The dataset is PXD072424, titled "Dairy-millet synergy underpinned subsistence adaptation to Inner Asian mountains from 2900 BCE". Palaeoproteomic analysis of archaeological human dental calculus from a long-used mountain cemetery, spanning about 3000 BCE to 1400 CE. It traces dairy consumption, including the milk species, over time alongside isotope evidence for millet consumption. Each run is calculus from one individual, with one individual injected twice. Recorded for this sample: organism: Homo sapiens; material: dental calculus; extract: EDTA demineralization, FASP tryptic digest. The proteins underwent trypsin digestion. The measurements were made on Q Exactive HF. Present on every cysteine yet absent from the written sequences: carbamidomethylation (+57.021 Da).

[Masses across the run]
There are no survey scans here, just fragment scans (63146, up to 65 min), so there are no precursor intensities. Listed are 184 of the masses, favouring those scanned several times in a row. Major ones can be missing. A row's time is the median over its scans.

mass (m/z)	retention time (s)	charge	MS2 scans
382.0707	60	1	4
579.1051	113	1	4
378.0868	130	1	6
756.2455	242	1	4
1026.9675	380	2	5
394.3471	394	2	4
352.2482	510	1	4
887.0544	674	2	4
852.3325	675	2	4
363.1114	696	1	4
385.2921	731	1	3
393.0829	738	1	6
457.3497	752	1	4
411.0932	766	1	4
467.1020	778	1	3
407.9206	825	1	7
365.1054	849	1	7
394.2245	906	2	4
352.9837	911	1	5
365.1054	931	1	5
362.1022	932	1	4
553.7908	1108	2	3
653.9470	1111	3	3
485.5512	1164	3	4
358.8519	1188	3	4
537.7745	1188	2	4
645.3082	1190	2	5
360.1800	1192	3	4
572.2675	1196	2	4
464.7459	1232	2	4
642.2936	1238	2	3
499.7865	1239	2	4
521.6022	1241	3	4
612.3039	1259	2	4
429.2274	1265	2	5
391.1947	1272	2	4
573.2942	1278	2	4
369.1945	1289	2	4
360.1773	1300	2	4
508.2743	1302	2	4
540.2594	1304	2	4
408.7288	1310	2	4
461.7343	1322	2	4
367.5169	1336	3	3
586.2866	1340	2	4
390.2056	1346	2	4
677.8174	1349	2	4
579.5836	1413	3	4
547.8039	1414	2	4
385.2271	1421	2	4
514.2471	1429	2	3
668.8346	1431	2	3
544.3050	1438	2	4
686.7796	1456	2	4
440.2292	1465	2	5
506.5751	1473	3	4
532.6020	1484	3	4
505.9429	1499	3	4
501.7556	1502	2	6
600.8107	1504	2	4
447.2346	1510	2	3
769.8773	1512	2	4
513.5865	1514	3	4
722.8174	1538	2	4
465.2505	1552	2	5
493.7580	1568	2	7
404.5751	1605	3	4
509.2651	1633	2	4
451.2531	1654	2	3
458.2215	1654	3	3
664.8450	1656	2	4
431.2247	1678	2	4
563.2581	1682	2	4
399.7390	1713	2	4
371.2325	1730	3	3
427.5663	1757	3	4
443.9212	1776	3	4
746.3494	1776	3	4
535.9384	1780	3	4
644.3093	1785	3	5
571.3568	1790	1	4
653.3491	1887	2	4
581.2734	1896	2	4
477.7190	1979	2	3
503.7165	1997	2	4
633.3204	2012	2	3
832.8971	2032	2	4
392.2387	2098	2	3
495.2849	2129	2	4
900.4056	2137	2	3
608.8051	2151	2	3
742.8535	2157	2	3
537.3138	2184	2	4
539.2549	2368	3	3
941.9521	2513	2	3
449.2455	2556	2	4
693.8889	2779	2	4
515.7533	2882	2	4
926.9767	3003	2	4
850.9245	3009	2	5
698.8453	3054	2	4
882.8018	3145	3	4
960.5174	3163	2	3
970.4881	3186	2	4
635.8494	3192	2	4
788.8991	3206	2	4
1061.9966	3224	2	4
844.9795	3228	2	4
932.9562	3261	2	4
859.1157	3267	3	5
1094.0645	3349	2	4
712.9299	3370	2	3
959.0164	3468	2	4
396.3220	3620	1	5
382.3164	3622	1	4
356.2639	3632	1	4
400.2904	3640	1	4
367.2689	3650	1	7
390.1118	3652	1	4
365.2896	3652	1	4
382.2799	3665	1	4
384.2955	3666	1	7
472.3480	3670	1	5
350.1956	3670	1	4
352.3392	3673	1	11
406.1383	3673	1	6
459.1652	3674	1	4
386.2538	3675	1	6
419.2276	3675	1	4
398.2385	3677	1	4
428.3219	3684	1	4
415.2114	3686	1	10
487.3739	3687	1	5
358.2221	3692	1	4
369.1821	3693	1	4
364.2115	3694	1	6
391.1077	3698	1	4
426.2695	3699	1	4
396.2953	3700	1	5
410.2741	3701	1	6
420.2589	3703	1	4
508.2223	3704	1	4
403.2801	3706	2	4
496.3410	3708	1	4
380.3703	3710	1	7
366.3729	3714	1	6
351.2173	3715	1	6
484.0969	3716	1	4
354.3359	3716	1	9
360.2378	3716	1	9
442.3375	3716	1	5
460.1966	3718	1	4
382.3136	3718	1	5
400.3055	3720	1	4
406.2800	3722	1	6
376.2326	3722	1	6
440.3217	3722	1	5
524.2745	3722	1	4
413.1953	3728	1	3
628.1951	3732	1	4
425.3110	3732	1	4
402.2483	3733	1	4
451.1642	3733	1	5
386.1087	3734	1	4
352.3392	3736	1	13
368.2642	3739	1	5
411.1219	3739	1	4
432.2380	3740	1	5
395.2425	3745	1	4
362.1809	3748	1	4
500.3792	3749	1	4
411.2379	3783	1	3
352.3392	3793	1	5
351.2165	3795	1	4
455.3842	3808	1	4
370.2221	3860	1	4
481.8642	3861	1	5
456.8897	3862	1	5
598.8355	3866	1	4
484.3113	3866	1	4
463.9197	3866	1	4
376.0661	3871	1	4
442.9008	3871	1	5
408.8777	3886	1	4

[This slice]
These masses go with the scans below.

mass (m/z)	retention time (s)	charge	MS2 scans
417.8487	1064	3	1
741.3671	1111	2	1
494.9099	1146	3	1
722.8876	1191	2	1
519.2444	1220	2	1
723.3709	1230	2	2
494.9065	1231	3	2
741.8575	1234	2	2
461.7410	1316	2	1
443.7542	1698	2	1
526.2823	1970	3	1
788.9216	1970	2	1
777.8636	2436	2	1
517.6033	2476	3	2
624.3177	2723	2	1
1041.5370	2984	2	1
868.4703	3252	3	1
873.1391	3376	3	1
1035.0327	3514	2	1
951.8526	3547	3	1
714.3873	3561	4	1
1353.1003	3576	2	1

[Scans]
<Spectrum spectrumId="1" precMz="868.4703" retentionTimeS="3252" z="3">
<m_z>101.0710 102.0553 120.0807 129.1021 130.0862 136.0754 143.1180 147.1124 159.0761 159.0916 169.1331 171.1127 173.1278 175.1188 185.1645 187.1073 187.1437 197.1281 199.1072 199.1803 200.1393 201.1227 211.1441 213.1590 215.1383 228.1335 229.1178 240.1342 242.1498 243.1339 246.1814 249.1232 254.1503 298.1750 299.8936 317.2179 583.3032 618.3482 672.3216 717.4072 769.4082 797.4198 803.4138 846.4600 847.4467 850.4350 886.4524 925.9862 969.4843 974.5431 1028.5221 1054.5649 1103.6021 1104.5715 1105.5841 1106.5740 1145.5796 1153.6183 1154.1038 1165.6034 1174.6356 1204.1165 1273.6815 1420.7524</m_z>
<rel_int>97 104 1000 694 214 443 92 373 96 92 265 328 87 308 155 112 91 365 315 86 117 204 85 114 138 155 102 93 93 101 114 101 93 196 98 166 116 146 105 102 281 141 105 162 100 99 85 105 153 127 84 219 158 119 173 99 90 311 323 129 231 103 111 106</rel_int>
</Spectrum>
Candidate: VPTPTGSLTDLTFVAEKEVSVDAVK
Conf.: near certain, 99%
Annotated peaks: 120.0807 [Imm-F], 129.1021 [y1-H2O], 147.1124 [y1], 197.1281 [b2], 171.1127 [internal VA], 199.1072 [internal PT], 1153.6183 [y22 2+], 769.4082 [y22 3+], 169.1331 [a2], 1174.6356 [y11], 1054.5649 [y20 2+], 130.0862 [y1-NH3], 201.1227 [internal SL], 298.1750 [b3], 317.2179 [y3], 846.4600 [y8], 1103.6021 [y10], 969.4843 [b10], 618.3482 [y6], 215.1383 [internal LT], 1165.6034 [b12-H2O], 974.5431 [y9], 246.1814 [y2], 187.1073 [internal VS], 1273.6815 [y12], 1420.7524 [y13], 925.9862 [y17 2+], 102.0553 [Imm-E], 1204.1165 [y23 2+], 229.1178 [internal DL], 717.4072 [y7], 249.1232 [internal TF], 159.0761 [internal TG], 143.1180 [internal VA-CO], 187.1437 [internal LT-CO], 173.1278 [internal SL-CO], 1028.5221 [b20-NH3 2+]

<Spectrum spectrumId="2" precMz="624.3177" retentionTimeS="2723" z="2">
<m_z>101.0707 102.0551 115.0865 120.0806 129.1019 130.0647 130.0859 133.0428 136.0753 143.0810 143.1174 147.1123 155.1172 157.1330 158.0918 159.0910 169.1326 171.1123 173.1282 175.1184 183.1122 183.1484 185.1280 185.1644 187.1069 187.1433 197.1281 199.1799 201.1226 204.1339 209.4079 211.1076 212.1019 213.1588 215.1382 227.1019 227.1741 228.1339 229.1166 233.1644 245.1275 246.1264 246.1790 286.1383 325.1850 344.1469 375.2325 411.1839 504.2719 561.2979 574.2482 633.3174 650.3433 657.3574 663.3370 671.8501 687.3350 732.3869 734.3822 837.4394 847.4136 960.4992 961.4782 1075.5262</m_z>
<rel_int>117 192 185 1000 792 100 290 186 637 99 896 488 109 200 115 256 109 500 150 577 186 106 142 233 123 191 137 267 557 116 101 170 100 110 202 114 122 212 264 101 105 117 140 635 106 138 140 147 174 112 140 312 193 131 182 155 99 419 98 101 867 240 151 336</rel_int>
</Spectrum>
Candidate: GLDIDVEELSR as its M+2 isotope
Conf.: near certain, 99%
Annotated peaks: 143.1174 [a2], 847.4136 [y7], 286.1383 [b3], 175.1184 [y1], 171.1123 [b2], 732.3869 [y6], 1075.5262 [y9], 633.3174 [y5], 960.4992 [y8], 102.0551 [Imm-E], 504.2719 [y4], 375.2325 [y3], 344.1469 [internal DID], 158.0918 [y1-NH3], 245.1275 [y2-NH3]

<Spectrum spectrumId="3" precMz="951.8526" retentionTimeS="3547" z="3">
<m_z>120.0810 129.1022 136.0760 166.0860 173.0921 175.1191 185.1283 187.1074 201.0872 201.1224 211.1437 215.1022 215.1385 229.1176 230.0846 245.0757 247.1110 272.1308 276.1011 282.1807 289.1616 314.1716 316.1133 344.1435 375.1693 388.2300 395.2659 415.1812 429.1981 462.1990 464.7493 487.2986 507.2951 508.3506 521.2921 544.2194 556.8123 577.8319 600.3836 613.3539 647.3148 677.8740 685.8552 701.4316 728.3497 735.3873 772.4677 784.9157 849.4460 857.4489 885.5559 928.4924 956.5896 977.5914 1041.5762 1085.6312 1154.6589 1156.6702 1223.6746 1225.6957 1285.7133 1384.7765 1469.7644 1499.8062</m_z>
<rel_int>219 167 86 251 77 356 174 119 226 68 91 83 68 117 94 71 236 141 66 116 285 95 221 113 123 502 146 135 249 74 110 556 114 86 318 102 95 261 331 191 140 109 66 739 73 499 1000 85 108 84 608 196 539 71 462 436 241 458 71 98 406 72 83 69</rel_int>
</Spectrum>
Candidate: VM[+15.9949]QSGKPLAIIAEDVEAEALATLVVNR
Conf.: near certain, 99%
Annotated peaks: 772.4677 [y7], 701.4316 [y6], 885.5559 [y8], 487.2986 [y4], 956.5896 [y9], 388.2300 [y3], 735.3873 [b14 2+], 1041.5762 [b10], 1156.6702 [y11], 1085.6312 [y10], 1285.7133 [y12], 175.1191 [y1], 600.3836 [y5], 521.2921 [b10 2+], 289.1616 [y2], 577.8319 [b11 2+], 429.1981 [internal IAED], 1154.6589 [b11], 247.1110 [b2], 201.0872 [internal AE], 316.1133 [internal AED], 928.4924 [b9], 613.3539 [b12 2+], 185.1283 [internal LA], 395.2659 [internal PLAI], 647.3148 [b6], 415.1812 [internal AEDV], 375.1693 [b3], 187.1074 [internal DV-CO], 229.1176 [internal VE], 282.1807 [internal PLA], 344.1435 [internal EDV], 464.7493 [b9 2+], 677.8740 [b13 2+], 849.4460 [b16 2+], 1225.6957 [b12], 314.1716 [internal IAE], 211.1437 [internal PL], 508.3506 [internal PLAII], 784.9157 [b15 2+], 857.4489 [b8], 215.1022 [internal DV], 1469.7644 [b14], 173.0921 [internal AT], 462.1990 [b4], 1384.7765 [y13], 245.0757 [internal ED], 1499.8062 [y14], 215.1385 [internal TL], 201.1224 [internal VE-CO], 276.1011 [internal M[+15.9949]Q]

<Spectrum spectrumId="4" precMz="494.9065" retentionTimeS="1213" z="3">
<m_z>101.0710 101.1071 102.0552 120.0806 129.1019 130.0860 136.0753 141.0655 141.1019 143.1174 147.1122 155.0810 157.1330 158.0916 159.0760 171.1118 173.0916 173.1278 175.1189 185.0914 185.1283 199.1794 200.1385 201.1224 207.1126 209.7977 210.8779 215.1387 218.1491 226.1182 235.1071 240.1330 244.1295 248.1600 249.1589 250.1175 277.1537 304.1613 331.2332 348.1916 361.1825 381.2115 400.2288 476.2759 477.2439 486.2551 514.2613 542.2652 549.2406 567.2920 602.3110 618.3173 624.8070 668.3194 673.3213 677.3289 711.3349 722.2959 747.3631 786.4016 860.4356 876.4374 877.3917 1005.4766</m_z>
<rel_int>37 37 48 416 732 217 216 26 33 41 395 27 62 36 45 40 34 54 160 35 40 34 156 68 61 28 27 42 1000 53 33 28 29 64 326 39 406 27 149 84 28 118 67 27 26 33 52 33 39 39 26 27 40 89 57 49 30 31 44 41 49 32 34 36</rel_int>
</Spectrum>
Candidate: FSN[+0.9840]KEDLRDETK
Conf.: near certain, 99%
Annotated peaks: 129.1019 [y1-H2O], 120.0806 [Imm-F], 147.1122 [y1], 130.0860 [y1-NH3], 381.2115 [y6 2+], 668.3194 [y11 2+], 248.1600 [y2], 207.1126 [a2], 514.2613 [internal EDLR], 102.0552 [Imm-E], 624.8070 [y10 2+], 567.2920 [y9 2+], 101.1071 [Imm-K], 1005.4766 [y8], 486.2551 [internal KEDL], 235.1071 [b2], 876.4374 [y7], 722.2959 [b6]

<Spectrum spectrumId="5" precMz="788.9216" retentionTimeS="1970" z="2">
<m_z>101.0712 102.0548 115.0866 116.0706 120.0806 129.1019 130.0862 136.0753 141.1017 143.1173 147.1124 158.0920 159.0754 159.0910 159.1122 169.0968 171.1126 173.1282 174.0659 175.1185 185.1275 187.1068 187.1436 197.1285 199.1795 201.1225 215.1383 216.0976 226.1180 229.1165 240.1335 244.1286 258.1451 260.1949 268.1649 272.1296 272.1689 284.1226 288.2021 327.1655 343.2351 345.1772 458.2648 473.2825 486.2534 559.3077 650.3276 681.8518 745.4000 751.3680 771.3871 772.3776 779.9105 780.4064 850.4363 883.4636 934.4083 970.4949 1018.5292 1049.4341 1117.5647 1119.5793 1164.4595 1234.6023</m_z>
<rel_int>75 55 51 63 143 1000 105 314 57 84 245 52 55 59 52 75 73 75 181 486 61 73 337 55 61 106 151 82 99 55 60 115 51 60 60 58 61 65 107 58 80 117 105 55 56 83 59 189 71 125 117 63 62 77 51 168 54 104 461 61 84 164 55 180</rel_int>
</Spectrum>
Candidate: TIKDTPAVTGFVGDR
Conf.: near certain, 99%
Annotated peaks: 175.1185 [y1], 1018.5292 [y10], 187.1436 [a2], 681.8518 [y13 2+], 1234.6023 [y12], 1119.5793 [y11], 215.1383 [b2], 120.0806 [Imm-F], 751.3680 [y7], 345.1772 [internal KDT], 458.2648 [b4], 559.3077 [b5], 343.2351 [b3], 780.4064 [parent-NH3 2+], 779.9105 [parent-H2O 2+], 240.1335 [internal VTG-H2O], 268.1649 [internal PAV], 650.3276 [y6], 327.1655 [internal KDT-H2O], 197.1285 [b2-H2O], 158.0920 [y1-NH3], 850.4363 [y8], 258.1451 [internal VTG]

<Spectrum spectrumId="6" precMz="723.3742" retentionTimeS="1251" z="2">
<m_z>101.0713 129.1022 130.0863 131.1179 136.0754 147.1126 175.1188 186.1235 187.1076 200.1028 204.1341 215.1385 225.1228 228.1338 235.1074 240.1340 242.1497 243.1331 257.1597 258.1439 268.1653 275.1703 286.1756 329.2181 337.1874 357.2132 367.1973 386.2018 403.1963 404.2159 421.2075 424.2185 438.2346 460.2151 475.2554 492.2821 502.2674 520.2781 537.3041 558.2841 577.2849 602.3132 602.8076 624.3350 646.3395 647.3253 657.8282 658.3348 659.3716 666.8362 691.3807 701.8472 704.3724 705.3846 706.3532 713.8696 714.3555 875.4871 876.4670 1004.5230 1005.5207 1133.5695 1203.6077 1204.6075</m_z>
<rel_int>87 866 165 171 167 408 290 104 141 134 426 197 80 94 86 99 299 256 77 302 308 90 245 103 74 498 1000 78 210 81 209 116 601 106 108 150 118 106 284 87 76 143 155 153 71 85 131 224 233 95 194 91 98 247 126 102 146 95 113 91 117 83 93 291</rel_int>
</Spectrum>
Candidate: LQAQ[+0.9840]ETKLEEQK
Conf.: very likely, 95%
Annotated peaks: 129.1022 [y1-H2O], 147.1126 [y1], 258.1439 [y2-NH3], 242.1497 [b2], 1204.6075 [y10], 130.0863 [y1-NH3], 602.8076 [y10 2+], 657.8282 [y11-H2O 2+], 424.2185 [b4-H2O], 875.4871 [y7], 666.8362 [y11 2+], 1004.5230 [y8], 275.1703 [y2], 101.0713 [Imm-Q], 558.2841 [y9-H2O 2+], 1133.5695 [y9], 404.2159 [y3], 225.1228 [b2-NH3], 386.2018 [y3-H2O], 257.1597 [y2-H2O], 577.2849 [b10-H2O 2+], 646.3395 [y5]

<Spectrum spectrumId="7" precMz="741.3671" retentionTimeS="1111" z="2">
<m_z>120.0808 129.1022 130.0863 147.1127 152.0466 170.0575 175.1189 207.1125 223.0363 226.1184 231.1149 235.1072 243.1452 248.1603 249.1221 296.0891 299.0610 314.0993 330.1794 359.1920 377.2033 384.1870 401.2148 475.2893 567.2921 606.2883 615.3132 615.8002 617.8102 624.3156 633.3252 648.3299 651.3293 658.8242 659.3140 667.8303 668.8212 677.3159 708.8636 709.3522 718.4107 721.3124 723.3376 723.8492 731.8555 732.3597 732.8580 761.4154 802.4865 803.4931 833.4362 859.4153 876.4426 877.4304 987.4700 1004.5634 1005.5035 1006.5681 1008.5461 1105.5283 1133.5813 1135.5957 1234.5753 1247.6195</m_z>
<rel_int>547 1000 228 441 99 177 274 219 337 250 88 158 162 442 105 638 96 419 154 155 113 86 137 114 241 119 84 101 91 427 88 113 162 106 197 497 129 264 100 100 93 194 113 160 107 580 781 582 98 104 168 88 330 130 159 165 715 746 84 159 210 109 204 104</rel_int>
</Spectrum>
Compared with scan 4, this peptide measures about 0.98 Da lighter. The peaks in common include that scan's b2, y1, y2, y7 and y9 2+. Moved by the same mass, divided by the ion's charge: scan 4's b6 to 721.3124, y10 2+ to 624.3156, y11 2+ to 667.8303.
Candidate: FSNKEDLRDETK
Conf.: near certain, 99%
Annotated peaks: 129.1022 [y1-H2O], 732.8580 [parent-NH3 2+], 761.4154 [y6], 732.3597 [parent-H2O 2+], 120.0808 [Imm-F], 667.8303 [y11 2+], 248.1603 [y2], 147.1127 [y1], 624.3156 [y10 2+], 876.4426 [y7], 567.2921 [y9 2+], 130.0863 [y1-NH3], 207.1125 [a2], 1133.5813 [y9], 1234.5753 [b10], 721.3124 [b6], 243.1452 [internal NK], 987.4700 [y8-H2O], 1105.5283 [b9], 235.1072 [b2], 359.1920 [y3-H2O], 330.1794 [internal SNK], 606.2883 [b5], 377.2033 [y3], 648.3299 [y5], 658.8242 [y11-H2O 2+], 1247.6195 [y10], 615.8002 [y10-NH3 2+], 859.4153 [y7-NH3], 615.3132 [y10-H2O 2+]

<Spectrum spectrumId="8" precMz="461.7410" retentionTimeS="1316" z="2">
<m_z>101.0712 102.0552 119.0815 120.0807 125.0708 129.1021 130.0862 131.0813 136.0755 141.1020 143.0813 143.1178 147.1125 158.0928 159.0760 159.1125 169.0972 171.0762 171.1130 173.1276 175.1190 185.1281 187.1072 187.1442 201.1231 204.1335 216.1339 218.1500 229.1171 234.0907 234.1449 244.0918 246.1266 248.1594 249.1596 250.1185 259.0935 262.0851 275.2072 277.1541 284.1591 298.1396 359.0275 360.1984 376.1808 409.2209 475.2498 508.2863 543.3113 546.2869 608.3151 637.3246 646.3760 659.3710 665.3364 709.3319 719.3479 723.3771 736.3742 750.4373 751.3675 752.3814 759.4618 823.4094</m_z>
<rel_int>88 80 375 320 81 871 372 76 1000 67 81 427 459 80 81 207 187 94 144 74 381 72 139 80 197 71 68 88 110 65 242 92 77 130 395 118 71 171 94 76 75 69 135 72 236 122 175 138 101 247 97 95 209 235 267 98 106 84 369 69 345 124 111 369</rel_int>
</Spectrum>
Candidate: AVNEVYAR as its M+1 isotope
Conf.: likely, 75%
Could also be: VGTGGM[+15.9949]RTK (long shot, 10%); anything else (long shot, 15%)
The evidence is split between these peptides.
Annotated peaks for the first candidate: 136.0755 [Imm-Y], 143.1178 [a2], 175.1190 [y1], 751.3675 [y6], 171.1130 [b2], 508.2863 [y4], 409.2209 [y3], 637.3246 [y5], 102.0552 [Imm-E], 158.0928 [y1-NH3]

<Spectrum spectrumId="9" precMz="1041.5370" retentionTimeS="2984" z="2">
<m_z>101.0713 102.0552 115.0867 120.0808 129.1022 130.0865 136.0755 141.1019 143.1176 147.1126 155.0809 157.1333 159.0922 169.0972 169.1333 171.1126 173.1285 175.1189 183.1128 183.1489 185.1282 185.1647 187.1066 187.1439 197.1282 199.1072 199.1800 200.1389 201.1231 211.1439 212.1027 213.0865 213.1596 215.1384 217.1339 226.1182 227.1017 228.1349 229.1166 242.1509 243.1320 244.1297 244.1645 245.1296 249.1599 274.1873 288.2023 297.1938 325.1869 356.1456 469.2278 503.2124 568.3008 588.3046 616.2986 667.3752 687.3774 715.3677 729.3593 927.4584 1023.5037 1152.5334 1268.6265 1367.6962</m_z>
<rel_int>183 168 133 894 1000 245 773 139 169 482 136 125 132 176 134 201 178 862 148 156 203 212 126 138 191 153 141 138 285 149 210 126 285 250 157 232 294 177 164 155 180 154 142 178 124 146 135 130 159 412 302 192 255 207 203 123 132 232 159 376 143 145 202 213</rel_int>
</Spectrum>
Candidate: FPEELVVVQNPTGGTFGYK
Conf.: very likely, 90%
Annotated peaks: 129.1022 [y1-H2O], 120.0808 [Imm-F], 136.0755 [Imm-Y], 147.1126 [y1], 356.1456 [internal PEE], 927.4584 [y9], 469.2278 [internal PEEL], 568.3008 [internal PEELV], 130.0865 [y1-NH3], 715.3677 [b6], 1367.6962 [y13], 588.3046 [a5], 616.2986 [b5], 1268.6265 [y12], 503.2124 [b4], 101.0713 [Imm-Q], 245.1296 [b2], 102.0552 [Imm-E], 729.3593 [y7], 217.1339 [a2], 1152.5334 [y11-NH3]

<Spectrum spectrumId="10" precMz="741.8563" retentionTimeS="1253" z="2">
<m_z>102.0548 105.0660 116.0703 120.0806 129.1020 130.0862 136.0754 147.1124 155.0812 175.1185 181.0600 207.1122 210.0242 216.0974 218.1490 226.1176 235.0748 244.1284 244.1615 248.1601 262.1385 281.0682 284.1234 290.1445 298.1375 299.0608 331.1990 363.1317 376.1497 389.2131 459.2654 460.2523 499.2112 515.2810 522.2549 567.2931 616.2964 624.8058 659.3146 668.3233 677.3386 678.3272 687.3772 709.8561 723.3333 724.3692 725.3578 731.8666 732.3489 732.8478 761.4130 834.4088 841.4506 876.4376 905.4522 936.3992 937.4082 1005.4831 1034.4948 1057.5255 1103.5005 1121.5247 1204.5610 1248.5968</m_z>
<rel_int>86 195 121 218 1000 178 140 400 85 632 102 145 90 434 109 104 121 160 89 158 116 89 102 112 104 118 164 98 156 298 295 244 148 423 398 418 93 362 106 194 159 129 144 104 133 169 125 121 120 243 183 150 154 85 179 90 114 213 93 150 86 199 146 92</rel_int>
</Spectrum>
Same neutral mass as scan 4, in a different charge state. Recurring here: that scan's y1, y2, y7, y8, y9 2+, y10 2+ and y11 2+.
Candidate: FSN[+0.9840]KEDLRDETK
Conf.: near certain, 99%
Annotated peaks: 129.1020 [y1-H2O], 567.2931 [y9 2+], 147.1124 [y1], 624.8058 [y10 2+], 732.8478 [parent-H2O 2+], 120.0806 [Imm-F], 1005.4831 [y8], 668.3233 [y11 2+], 761.4130 [y6], 130.0862 [y1-NH3], 248.1601 [y2], 207.1122 [a2], 659.3146 [y11-H2O 2+], 616.2964 [y10-NH3 2+], 1248.5968 [y10], 102.0548 [Imm-E], 876.4376 [y7]

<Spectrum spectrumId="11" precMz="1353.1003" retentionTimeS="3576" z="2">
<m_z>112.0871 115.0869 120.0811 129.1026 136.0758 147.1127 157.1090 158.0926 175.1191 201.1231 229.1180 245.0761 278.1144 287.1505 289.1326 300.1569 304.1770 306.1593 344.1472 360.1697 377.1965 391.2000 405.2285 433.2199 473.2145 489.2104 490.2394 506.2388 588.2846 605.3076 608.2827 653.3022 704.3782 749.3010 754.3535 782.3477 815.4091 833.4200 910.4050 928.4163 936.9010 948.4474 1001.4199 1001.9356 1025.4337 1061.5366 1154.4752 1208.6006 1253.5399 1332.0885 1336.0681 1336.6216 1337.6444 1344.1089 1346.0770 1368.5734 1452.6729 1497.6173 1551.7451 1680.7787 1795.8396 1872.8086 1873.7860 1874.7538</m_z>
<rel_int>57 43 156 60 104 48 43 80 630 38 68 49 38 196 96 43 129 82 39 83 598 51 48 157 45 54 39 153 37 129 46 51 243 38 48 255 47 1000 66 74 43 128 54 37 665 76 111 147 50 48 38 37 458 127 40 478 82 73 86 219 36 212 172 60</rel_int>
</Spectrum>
Candidate: FREGYEQDEVDEFLDEVVEAMR
Conf.: near certain, 99%
Annotated peaks: 833.4200 [y7], 1025.4337 [b8], 175.1191 [y1], 377.1965 [y3], 1368.5734 [b11], 1337.6444 [y11], 782.3477 [b6], 704.3782 [y6], 1680.7787 [y14], 1872.8086 [b15], 287.1505 [b2-NH3], 433.2199 [b3], 120.0811 [Imm-F], 506.2388 [y4], 1208.6006 [y10], 304.1770 [b2], 605.3076 [y5], 948.4474 [y8], 1344.1089 [parent-H2O 2+], 1154.4752 [b9], 136.0758 [Imm-Y], 289.1326 [y2-NH3], 1551.7451 [y13], 360.1697 [y3-NH3], 1452.6729 [y12], 306.1593 [y2], 158.0926 [y1-NH3], 1061.5366 [y9], 1497.6173 [b12], 229.1180 [internal EV], 910.4050 [b7], 112.0871 [Imm-R-NH3], 489.2104 [y4-NH3], 1001.4199 [b16 2+], 653.3022 [b5], 1253.5399 [b10], 245.0761 [internal DE], 754.3535 [a6], 405.2285 [a3], 815.4091 [y7-H2O], 473.2145 [b4-NH3], 936.9010 [b15 2+], 157.1090 [y1-H2O], 300.1569 [internal VEA], 344.1472 [internal DEV], 490.2394 [b4], 201.1231 [internal EV-CO], 588.2846 [y5-NH3]

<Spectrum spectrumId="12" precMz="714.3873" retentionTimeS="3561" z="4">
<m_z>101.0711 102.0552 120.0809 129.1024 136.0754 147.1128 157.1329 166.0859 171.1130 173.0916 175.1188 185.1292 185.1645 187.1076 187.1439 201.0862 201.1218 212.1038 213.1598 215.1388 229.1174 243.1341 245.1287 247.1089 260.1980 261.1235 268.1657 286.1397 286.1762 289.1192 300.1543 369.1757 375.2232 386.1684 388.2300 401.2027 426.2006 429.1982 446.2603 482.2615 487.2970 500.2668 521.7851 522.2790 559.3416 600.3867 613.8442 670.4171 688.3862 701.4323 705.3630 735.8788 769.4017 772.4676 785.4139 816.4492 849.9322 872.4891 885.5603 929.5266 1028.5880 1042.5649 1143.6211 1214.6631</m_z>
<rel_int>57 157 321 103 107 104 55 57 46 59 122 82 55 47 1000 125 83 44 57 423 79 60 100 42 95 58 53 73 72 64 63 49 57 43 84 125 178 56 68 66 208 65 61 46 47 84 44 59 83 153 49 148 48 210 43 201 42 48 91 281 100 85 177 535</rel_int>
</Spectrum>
Against scan 3, the neutral mass is about 0.98 Da heavier. Shared peaks include scan 3's b2, y1, y3, y4, y5, y6, y7 and y8. Moved by the same mass, divided by the ion's charge: scan 3's b10 to 1042.5649, b10 2+ to 521.7851, b12 2+ to 613.8442, b14 2+ to 735.8788, b15 2+ to 785.4139.
Candidate: VM[+15.9949]Q[+0.9840]SGKPLAIIAEDVEAEALATLVVNR
Conf.: very likely, 85%
Could also be: anything else (long shot, 15%)
Annotated peaks: 772.4676 [y7], 487.2970 [y4], 102.0552 [Imm-E], 701.4323 [y6], 735.8788 [b14 2+], 175.1188 [y1], 885.5603 [y8], 1042.5649 [b10], 600.3867 [y5], 388.2300 [y3], 521.7851 [b10 2+], 613.8442 [b12 2+], 785.4139 [b15 2+], 247.1089 [b2], 849.9322 [b16 2+]

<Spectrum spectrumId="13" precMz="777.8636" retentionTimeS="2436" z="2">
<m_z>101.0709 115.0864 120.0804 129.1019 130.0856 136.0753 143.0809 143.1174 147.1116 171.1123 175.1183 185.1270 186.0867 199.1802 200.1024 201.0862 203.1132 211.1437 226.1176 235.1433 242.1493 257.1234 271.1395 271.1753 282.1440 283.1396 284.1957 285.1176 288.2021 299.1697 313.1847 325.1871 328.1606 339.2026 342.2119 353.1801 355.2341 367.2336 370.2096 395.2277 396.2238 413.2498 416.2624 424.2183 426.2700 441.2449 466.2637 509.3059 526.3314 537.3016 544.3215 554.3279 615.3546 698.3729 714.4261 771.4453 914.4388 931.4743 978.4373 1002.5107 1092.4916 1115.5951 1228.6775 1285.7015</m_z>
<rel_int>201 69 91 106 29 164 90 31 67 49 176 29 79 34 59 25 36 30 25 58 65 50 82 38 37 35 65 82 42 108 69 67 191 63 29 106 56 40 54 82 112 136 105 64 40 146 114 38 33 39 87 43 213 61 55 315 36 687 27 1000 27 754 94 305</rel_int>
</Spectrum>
Candidate: no confident match

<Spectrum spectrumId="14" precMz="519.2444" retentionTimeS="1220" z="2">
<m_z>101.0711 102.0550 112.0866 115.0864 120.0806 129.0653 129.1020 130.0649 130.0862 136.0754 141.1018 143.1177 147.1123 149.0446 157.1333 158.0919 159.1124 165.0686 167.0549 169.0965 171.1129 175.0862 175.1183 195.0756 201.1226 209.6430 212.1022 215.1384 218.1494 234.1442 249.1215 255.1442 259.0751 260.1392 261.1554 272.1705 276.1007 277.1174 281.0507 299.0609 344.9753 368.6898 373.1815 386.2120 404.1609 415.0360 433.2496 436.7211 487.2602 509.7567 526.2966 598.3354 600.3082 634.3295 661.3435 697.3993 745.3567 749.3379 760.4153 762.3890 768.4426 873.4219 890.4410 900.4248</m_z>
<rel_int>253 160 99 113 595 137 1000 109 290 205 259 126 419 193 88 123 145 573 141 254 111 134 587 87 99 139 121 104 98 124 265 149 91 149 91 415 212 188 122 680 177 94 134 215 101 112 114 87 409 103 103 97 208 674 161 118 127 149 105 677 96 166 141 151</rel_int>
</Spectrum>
Candidate: M[+15.9949]QQFTNPR
Conf.: near certain, 99%
Annotated peaks: 762.3890 [y6], 634.3295 [y5], 120.0806 [Imm-F], 175.1183 [y1], 272.1705 [y2], 487.2602 [y4], 101.0711 [Imm-Q], 386.2120 [y3], 276.1007 [b2], 873.4219 [y7-NH3], 255.1442 [y2-NH3], 890.4410 [y7], 373.1815 [y6-NH3 2+], 745.3567 [y6-NH3], 158.0919 [y1-NH3], 212.1022 [b2-CH4SO], 404.1609 [b3], 112.0866 [Imm-R-NH3], 259.0751 [b2-NH3], 436.7211 [y7-H2O 2+]

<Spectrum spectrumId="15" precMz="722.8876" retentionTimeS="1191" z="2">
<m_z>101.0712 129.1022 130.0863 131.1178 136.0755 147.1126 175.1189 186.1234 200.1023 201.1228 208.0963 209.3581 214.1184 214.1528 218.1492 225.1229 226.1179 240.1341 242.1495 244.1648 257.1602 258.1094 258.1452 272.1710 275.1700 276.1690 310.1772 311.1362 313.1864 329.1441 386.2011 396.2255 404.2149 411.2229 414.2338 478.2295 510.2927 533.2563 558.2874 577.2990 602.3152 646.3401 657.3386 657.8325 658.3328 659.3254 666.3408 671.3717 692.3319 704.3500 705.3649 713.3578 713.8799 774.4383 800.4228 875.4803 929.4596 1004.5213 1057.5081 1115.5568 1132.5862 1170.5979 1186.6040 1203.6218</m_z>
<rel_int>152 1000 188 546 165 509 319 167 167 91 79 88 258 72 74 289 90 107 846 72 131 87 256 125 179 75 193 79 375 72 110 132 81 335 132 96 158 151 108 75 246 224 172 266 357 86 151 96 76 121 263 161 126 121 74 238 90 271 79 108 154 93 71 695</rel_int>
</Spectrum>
Relative to scan 6, this peptide measures about 0.97 Da lighter. The peaks in common include that scan's b2, y1, y2, y3, y5, y7 and y8. Moved by the same mass, divided by the ion's charge: that scan's y9 to 1132.5862, y10 to 1203.6218, y10 2+ to 602.3152, y11 2+ to 666.3408.
Candidate: LQAQETKLEEQK
Conf.: near certain, 99%
Annotated peaks: 129.1022 [y1-H2O], 242.1495 [b2], 1203.6218 [y10], 147.1126 [y1], 313.1864 [b3], 658.3328 [y11-NH3 2+ M+1], 225.1229 [b2-NH3], 1004.5213 [y8], 657.8325 [y11-NH3 2+], 258.1452 [y2-NH3], 602.3152 [y10 2+], 875.4803 [y7], 646.3401 [y5], 130.0863 [y1-NH3], 275.1700 [y2], 657.3386 [y11-H2O 2+], 200.1023 [internal QA], 1132.5862 [y9], 101.0712 [Imm-Q], 533.2563 [y4], 666.3408 [y11 2+], 257.1602 [y2-H2O], 713.8799 [parent-H2O 2+], 774.4383 [y6], 386.2011 [y3-H2O], 1115.5568 [y9-NH3], 558.2874 [y9-NH3 2+], 1170.5979 [b10], 258.1094 [internal QE], 404.2149 [y3], 311.1362 [internal AQE-H2O], 577.2990 [b10-NH3 2+], 329.1441 [internal AQE], 214.1528 [a2], 1186.6040 [y10-NH3]

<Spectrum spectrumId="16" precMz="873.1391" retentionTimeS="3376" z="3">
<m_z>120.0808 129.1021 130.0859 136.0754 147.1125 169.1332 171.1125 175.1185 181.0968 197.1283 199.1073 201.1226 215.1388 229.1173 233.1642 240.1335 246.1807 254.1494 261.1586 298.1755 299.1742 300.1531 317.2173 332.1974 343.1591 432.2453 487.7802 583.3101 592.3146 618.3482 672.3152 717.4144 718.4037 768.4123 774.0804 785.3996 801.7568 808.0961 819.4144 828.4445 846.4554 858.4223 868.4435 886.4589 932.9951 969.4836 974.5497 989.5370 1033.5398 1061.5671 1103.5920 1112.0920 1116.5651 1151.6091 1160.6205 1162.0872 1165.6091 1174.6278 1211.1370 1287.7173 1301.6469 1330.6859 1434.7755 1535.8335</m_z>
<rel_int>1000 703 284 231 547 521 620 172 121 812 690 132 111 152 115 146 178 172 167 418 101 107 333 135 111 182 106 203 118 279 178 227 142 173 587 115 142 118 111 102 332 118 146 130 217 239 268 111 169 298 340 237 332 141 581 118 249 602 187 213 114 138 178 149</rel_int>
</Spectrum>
Candidate: no confident match

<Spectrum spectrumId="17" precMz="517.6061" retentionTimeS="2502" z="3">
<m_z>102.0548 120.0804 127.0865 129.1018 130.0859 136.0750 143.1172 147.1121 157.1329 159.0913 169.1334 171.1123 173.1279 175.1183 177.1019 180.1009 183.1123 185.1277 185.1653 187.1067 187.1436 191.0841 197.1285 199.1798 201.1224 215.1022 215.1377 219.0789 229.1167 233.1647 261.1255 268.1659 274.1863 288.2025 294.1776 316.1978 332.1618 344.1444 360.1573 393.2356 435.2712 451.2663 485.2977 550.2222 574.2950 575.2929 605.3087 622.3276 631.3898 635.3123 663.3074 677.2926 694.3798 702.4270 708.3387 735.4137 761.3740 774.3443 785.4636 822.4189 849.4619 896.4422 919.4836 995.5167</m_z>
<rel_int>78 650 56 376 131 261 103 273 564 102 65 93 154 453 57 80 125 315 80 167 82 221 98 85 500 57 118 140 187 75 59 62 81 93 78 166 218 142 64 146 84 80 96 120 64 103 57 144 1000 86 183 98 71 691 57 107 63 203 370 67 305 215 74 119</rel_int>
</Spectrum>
Candidate: LDIDVVSDKDYLR
Conf.: near certain, 99%
Annotated peaks: 201.1224 [a2], 175.1183 [y1], 136.0750 [Imm-Y], 896.4422 [y7], 229.1167 [b2], 995.5167 [y8], 288.2025 [y2], 451.2663 [y3], 694.3798 [y5], 605.3087 [y10 2+]

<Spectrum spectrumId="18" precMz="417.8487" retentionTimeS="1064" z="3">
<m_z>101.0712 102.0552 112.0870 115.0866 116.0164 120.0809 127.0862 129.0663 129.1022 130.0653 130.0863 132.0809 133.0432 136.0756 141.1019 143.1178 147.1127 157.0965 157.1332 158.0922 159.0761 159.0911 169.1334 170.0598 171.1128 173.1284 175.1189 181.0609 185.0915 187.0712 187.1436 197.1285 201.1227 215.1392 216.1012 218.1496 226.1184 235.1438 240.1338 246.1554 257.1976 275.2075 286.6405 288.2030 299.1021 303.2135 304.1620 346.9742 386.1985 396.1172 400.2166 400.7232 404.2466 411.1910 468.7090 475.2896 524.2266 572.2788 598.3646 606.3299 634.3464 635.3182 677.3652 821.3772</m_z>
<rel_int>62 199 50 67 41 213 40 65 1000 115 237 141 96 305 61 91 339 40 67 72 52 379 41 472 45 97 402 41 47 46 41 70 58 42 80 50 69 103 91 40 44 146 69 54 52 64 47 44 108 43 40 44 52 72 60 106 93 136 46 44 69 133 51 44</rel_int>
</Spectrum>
Candidate: WEN[+0.9840]GECAQ[+0.9840]KK
Conf.: near certain, 99%
Annotated peaks: 129.1022 [y1-H2O], 159.0911 [Imm-W], 147.1127 [y1], 130.0863 [y1-NH3], 102.0552 [Imm-E], 275.2075 [y2], 635.3182 [y5], 475.2896 [y4], 133.0432 [Imm-C(cam)], 524.2266 [y9-H2O 2+], 411.1910 [y7 2+], 468.7090 [y8 2+], 404.2466 [y3], 257.1976 [y2-H2O], 821.3772 [y7]

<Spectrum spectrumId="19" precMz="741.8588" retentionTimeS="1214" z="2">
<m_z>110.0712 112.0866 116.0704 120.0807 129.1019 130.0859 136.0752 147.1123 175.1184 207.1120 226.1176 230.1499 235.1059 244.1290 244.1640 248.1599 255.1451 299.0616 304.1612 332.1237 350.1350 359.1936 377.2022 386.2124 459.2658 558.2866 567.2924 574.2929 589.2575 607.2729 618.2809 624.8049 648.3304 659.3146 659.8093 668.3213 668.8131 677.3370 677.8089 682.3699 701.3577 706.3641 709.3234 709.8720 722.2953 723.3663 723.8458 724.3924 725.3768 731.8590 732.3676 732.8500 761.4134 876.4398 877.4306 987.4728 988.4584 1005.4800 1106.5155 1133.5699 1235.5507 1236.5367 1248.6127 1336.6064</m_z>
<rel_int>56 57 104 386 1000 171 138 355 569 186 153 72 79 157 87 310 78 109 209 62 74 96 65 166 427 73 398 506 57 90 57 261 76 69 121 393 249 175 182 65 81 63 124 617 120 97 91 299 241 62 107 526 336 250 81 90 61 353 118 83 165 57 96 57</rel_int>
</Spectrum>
The same precursor as scan 10. Recurring here: scan 10's y2, y6, y7, y8, y9 2+, y10, y10 2+ and y11 2+.
Candidate: FSN[+0.9840]KEDLRDETK
Conf.: near certain, 99%
Annotated peaks: 129.1019 [y1-H2O], 732.8500 [parent-H2O 2+], 567.2924 [y9 2+], 668.3213 [y11 2+], 120.0807 [Imm-F], 147.1123 [y1], 1005.4800 [y8], 761.4134 [y6], 248.1599 [y2], 624.8049 [y10 2+], 876.4398 [y7], 668.8131 [b11 2+], 207.1120 [a2], 130.0859 [y1-NH3], 1235.5507 [b10], 244.1290 [internal N[+0.9840]K], 722.2953 [b6], 1106.5155 [b9], 359.1936 [y3-H2O], 1248.6127 [y10], 987.4728 [y8-H2O], 607.2729 [b5], 1133.5699 [y9], 235.1059 [b2], 648.3304 [y5], 350.1350 [b3], 558.2866 [y9-H2O 2+], 230.1499 [y2-H2O], 659.3146 [y11-H2O 2+], 377.2022 [y3], 332.1237 [b3-H2O], 988.4584 [y8-NH3], 589.2575 [b5-H2O], 618.2809 [b10 2+], 1336.6064 [b11], 112.0866 [Imm-R-NH3]

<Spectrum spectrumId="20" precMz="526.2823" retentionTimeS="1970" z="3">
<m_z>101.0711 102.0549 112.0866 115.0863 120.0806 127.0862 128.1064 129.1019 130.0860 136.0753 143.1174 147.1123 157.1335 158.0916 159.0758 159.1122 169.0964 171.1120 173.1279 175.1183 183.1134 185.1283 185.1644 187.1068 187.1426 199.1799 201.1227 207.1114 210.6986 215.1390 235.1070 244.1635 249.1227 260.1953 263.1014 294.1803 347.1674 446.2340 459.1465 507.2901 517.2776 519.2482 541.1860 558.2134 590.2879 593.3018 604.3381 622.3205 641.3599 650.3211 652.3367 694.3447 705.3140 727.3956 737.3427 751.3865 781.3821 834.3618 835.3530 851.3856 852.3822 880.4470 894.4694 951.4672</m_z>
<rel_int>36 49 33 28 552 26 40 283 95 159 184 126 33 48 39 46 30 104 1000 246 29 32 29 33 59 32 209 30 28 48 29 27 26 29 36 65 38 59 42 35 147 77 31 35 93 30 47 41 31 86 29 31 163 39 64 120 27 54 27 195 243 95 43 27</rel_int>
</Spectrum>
The same neutral mass as scan 5, at another charge and at about the same time. Recurring here: scan 5's b2, y1 and y6.
Candidate: TIKDTPAVTGFVGDR
Conf.: near certain, 99%
Annotated peaks: 120.0806 [Imm-F], 175.1183 [y1], 650.3211 [y6], 446.2340 [y4], 187.1426 [a2], 215.1390 [b2], 158.0916 [y1-NH3], 727.3956 [b7], 347.1674 [y3], 112.0866 [Imm-R-NH3], 593.3018 [y5]

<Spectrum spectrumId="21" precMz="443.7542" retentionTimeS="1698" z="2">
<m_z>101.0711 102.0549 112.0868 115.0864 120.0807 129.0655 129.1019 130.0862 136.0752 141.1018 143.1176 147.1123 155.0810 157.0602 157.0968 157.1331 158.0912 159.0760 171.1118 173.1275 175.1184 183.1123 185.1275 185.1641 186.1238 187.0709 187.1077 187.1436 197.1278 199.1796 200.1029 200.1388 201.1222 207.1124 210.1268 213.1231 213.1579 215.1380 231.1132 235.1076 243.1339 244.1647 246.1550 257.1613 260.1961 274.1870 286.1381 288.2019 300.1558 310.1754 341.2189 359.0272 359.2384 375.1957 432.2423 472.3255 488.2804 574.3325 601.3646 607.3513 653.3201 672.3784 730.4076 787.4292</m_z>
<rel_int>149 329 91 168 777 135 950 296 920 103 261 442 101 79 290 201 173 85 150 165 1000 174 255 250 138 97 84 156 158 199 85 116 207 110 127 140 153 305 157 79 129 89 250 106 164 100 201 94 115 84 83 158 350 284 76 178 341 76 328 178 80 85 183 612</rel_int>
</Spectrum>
Candidate: VGELIAER
Conf.: very likely, 85%
Could also be: anything else (long shot, 15%)
Annotated peaks: 175.1184 [y1], 129.1019 [a2], 787.4292 [y7], 488.2804 [y4], 102.0549 [Imm-E], 601.3646 [y5], 157.0968 [b2], 375.1957 [y3], 286.1381 [b3], 730.4076 [y6], 158.0912 [y1-NH3], 300.1558 [internal GEL], 112.0868 [Imm-R-NH3]

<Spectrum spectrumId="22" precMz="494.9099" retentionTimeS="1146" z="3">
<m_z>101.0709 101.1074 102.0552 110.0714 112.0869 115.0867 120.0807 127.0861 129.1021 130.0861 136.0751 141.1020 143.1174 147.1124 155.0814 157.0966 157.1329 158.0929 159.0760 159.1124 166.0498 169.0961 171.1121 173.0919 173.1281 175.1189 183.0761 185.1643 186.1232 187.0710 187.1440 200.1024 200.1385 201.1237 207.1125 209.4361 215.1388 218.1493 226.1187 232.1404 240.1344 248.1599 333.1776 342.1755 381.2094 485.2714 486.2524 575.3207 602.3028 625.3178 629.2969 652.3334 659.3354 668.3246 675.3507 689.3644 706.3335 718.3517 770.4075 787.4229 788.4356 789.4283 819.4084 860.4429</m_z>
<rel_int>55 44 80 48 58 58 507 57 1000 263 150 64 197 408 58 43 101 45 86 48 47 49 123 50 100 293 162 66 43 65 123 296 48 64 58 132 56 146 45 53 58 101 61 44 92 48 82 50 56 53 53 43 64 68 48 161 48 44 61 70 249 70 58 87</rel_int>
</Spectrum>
The same neutral mass as scan 19, in a different charge state. Recurring here: that scan's y1, y2 and y11 2+.
Candidate: FSN[+0.9840]KEDLRDETK
Conf.: toss-up, 55%
Could also be: anything else (toss-up, 45%)
Annotated peaks: 129.1021 [y1-H2O], 120.0807 [Imm-F], 147.1124 [y1], 130.0861 [y1-NH3], 248.1599 [y2], 381.2094 [y6 2+], 486.2524 [internal KEDL], 102.0552 [Imm-E], 668.3246 [y11 2+], 112.0869 [Imm-R-NH3], 207.1125 [a2], 101.1074 [Imm-K]

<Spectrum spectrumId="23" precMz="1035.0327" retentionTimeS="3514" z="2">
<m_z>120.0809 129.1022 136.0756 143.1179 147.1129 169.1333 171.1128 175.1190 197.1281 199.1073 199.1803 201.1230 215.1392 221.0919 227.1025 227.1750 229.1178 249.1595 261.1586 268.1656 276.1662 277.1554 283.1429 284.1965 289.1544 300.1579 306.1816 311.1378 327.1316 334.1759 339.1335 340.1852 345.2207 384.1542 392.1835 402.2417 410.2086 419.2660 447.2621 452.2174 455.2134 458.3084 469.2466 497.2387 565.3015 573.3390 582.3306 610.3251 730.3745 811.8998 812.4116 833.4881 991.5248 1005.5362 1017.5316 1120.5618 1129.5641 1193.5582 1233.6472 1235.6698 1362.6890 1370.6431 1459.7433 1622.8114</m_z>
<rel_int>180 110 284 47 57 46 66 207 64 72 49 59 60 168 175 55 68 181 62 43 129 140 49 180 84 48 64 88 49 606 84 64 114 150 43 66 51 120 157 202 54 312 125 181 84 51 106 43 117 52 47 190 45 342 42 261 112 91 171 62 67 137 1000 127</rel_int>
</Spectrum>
Candidate: YGILYPELDGDFLDIAVR
Conf.: near certain, 99%
Annotated peaks: 1459.7433 [y13], 334.1759 [b3], 1005.5362 [y9], 458.3084 [y4], 136.0756 [Imm-Y], 1120.5618 [y10], 175.1190 [y1], 833.4881 [y7], 249.1595 [internal LY-CO], 120.0809 [Imm-F], 284.1965 [internal GIL], 227.1025 [internal PE], 1233.6472 [y11], 221.0919 [b2], 447.2621 [b4], 277.1554 [internal LY], 1622.8114 [y14], 419.2660 [a4], 730.3745 [y13 2+], 345.2207 [y3], 582.3306 [a5], 199.1073 [internal PE-CO], 229.1178 [internal LD], 1362.6890 [y12], 171.1128 [internal GI], 306.1816 [a3], 340.1852 [internal PEL], 261.1586 [internal FL], 201.1230 [internal LD-CO], 227.1750 [internal IL], 455.2134 [internal PELD], 811.8998 [y14 2+], 573.3390 [y5], 199.1803 [internal IL-CO], 300.1579 [internal DIA], 143.1179 [internal GI-CO], 610.3251 [b5]

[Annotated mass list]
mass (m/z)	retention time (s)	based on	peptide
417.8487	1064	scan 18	WEN[+0.9840]GECAQ[+0.9840]KK
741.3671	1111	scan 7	FSNKEDLRDETK
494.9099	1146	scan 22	FSN[+0.9840]KEDLRDETK (uncertain)
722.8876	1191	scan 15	LQAQETKLEEQK
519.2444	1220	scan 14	M[+15.9949]QQFTNPR
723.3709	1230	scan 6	LQAQ[+0.9840]ETKLEEQK
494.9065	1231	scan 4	FSN[+0.9840]KEDLRDETK
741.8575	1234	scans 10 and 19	FSN[+0.9840]KEDLRDETK
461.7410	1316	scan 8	AVNEVYAR as its M+1 isotope (uncertain)
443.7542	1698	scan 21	VGELIAER
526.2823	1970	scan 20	TIKDTPAVTGFVGDR
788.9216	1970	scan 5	TIKDTPAVTGFVGDR
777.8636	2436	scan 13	unknown
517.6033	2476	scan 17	LDIDVVSDKDYLR
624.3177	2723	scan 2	GLDIDVEELSR as its M+2 isotope
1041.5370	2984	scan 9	FPEELVVVQNPTGGTFGYK
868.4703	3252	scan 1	VPTPTGSLTDLTFVAEKEVSVDAVK
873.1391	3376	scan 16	unknown
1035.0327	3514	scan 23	YGILYPELDGDFLDIAVR
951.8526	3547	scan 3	VM[+15.9949]QSGKPLAIIAEDVEAEALATLVVNR
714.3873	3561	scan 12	VM[+15.9949]Q[+0.9840]SGKPLAIIAEDVEAEALATLVVNR
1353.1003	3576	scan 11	FREGYEQDEVDEFLDEVVEAMR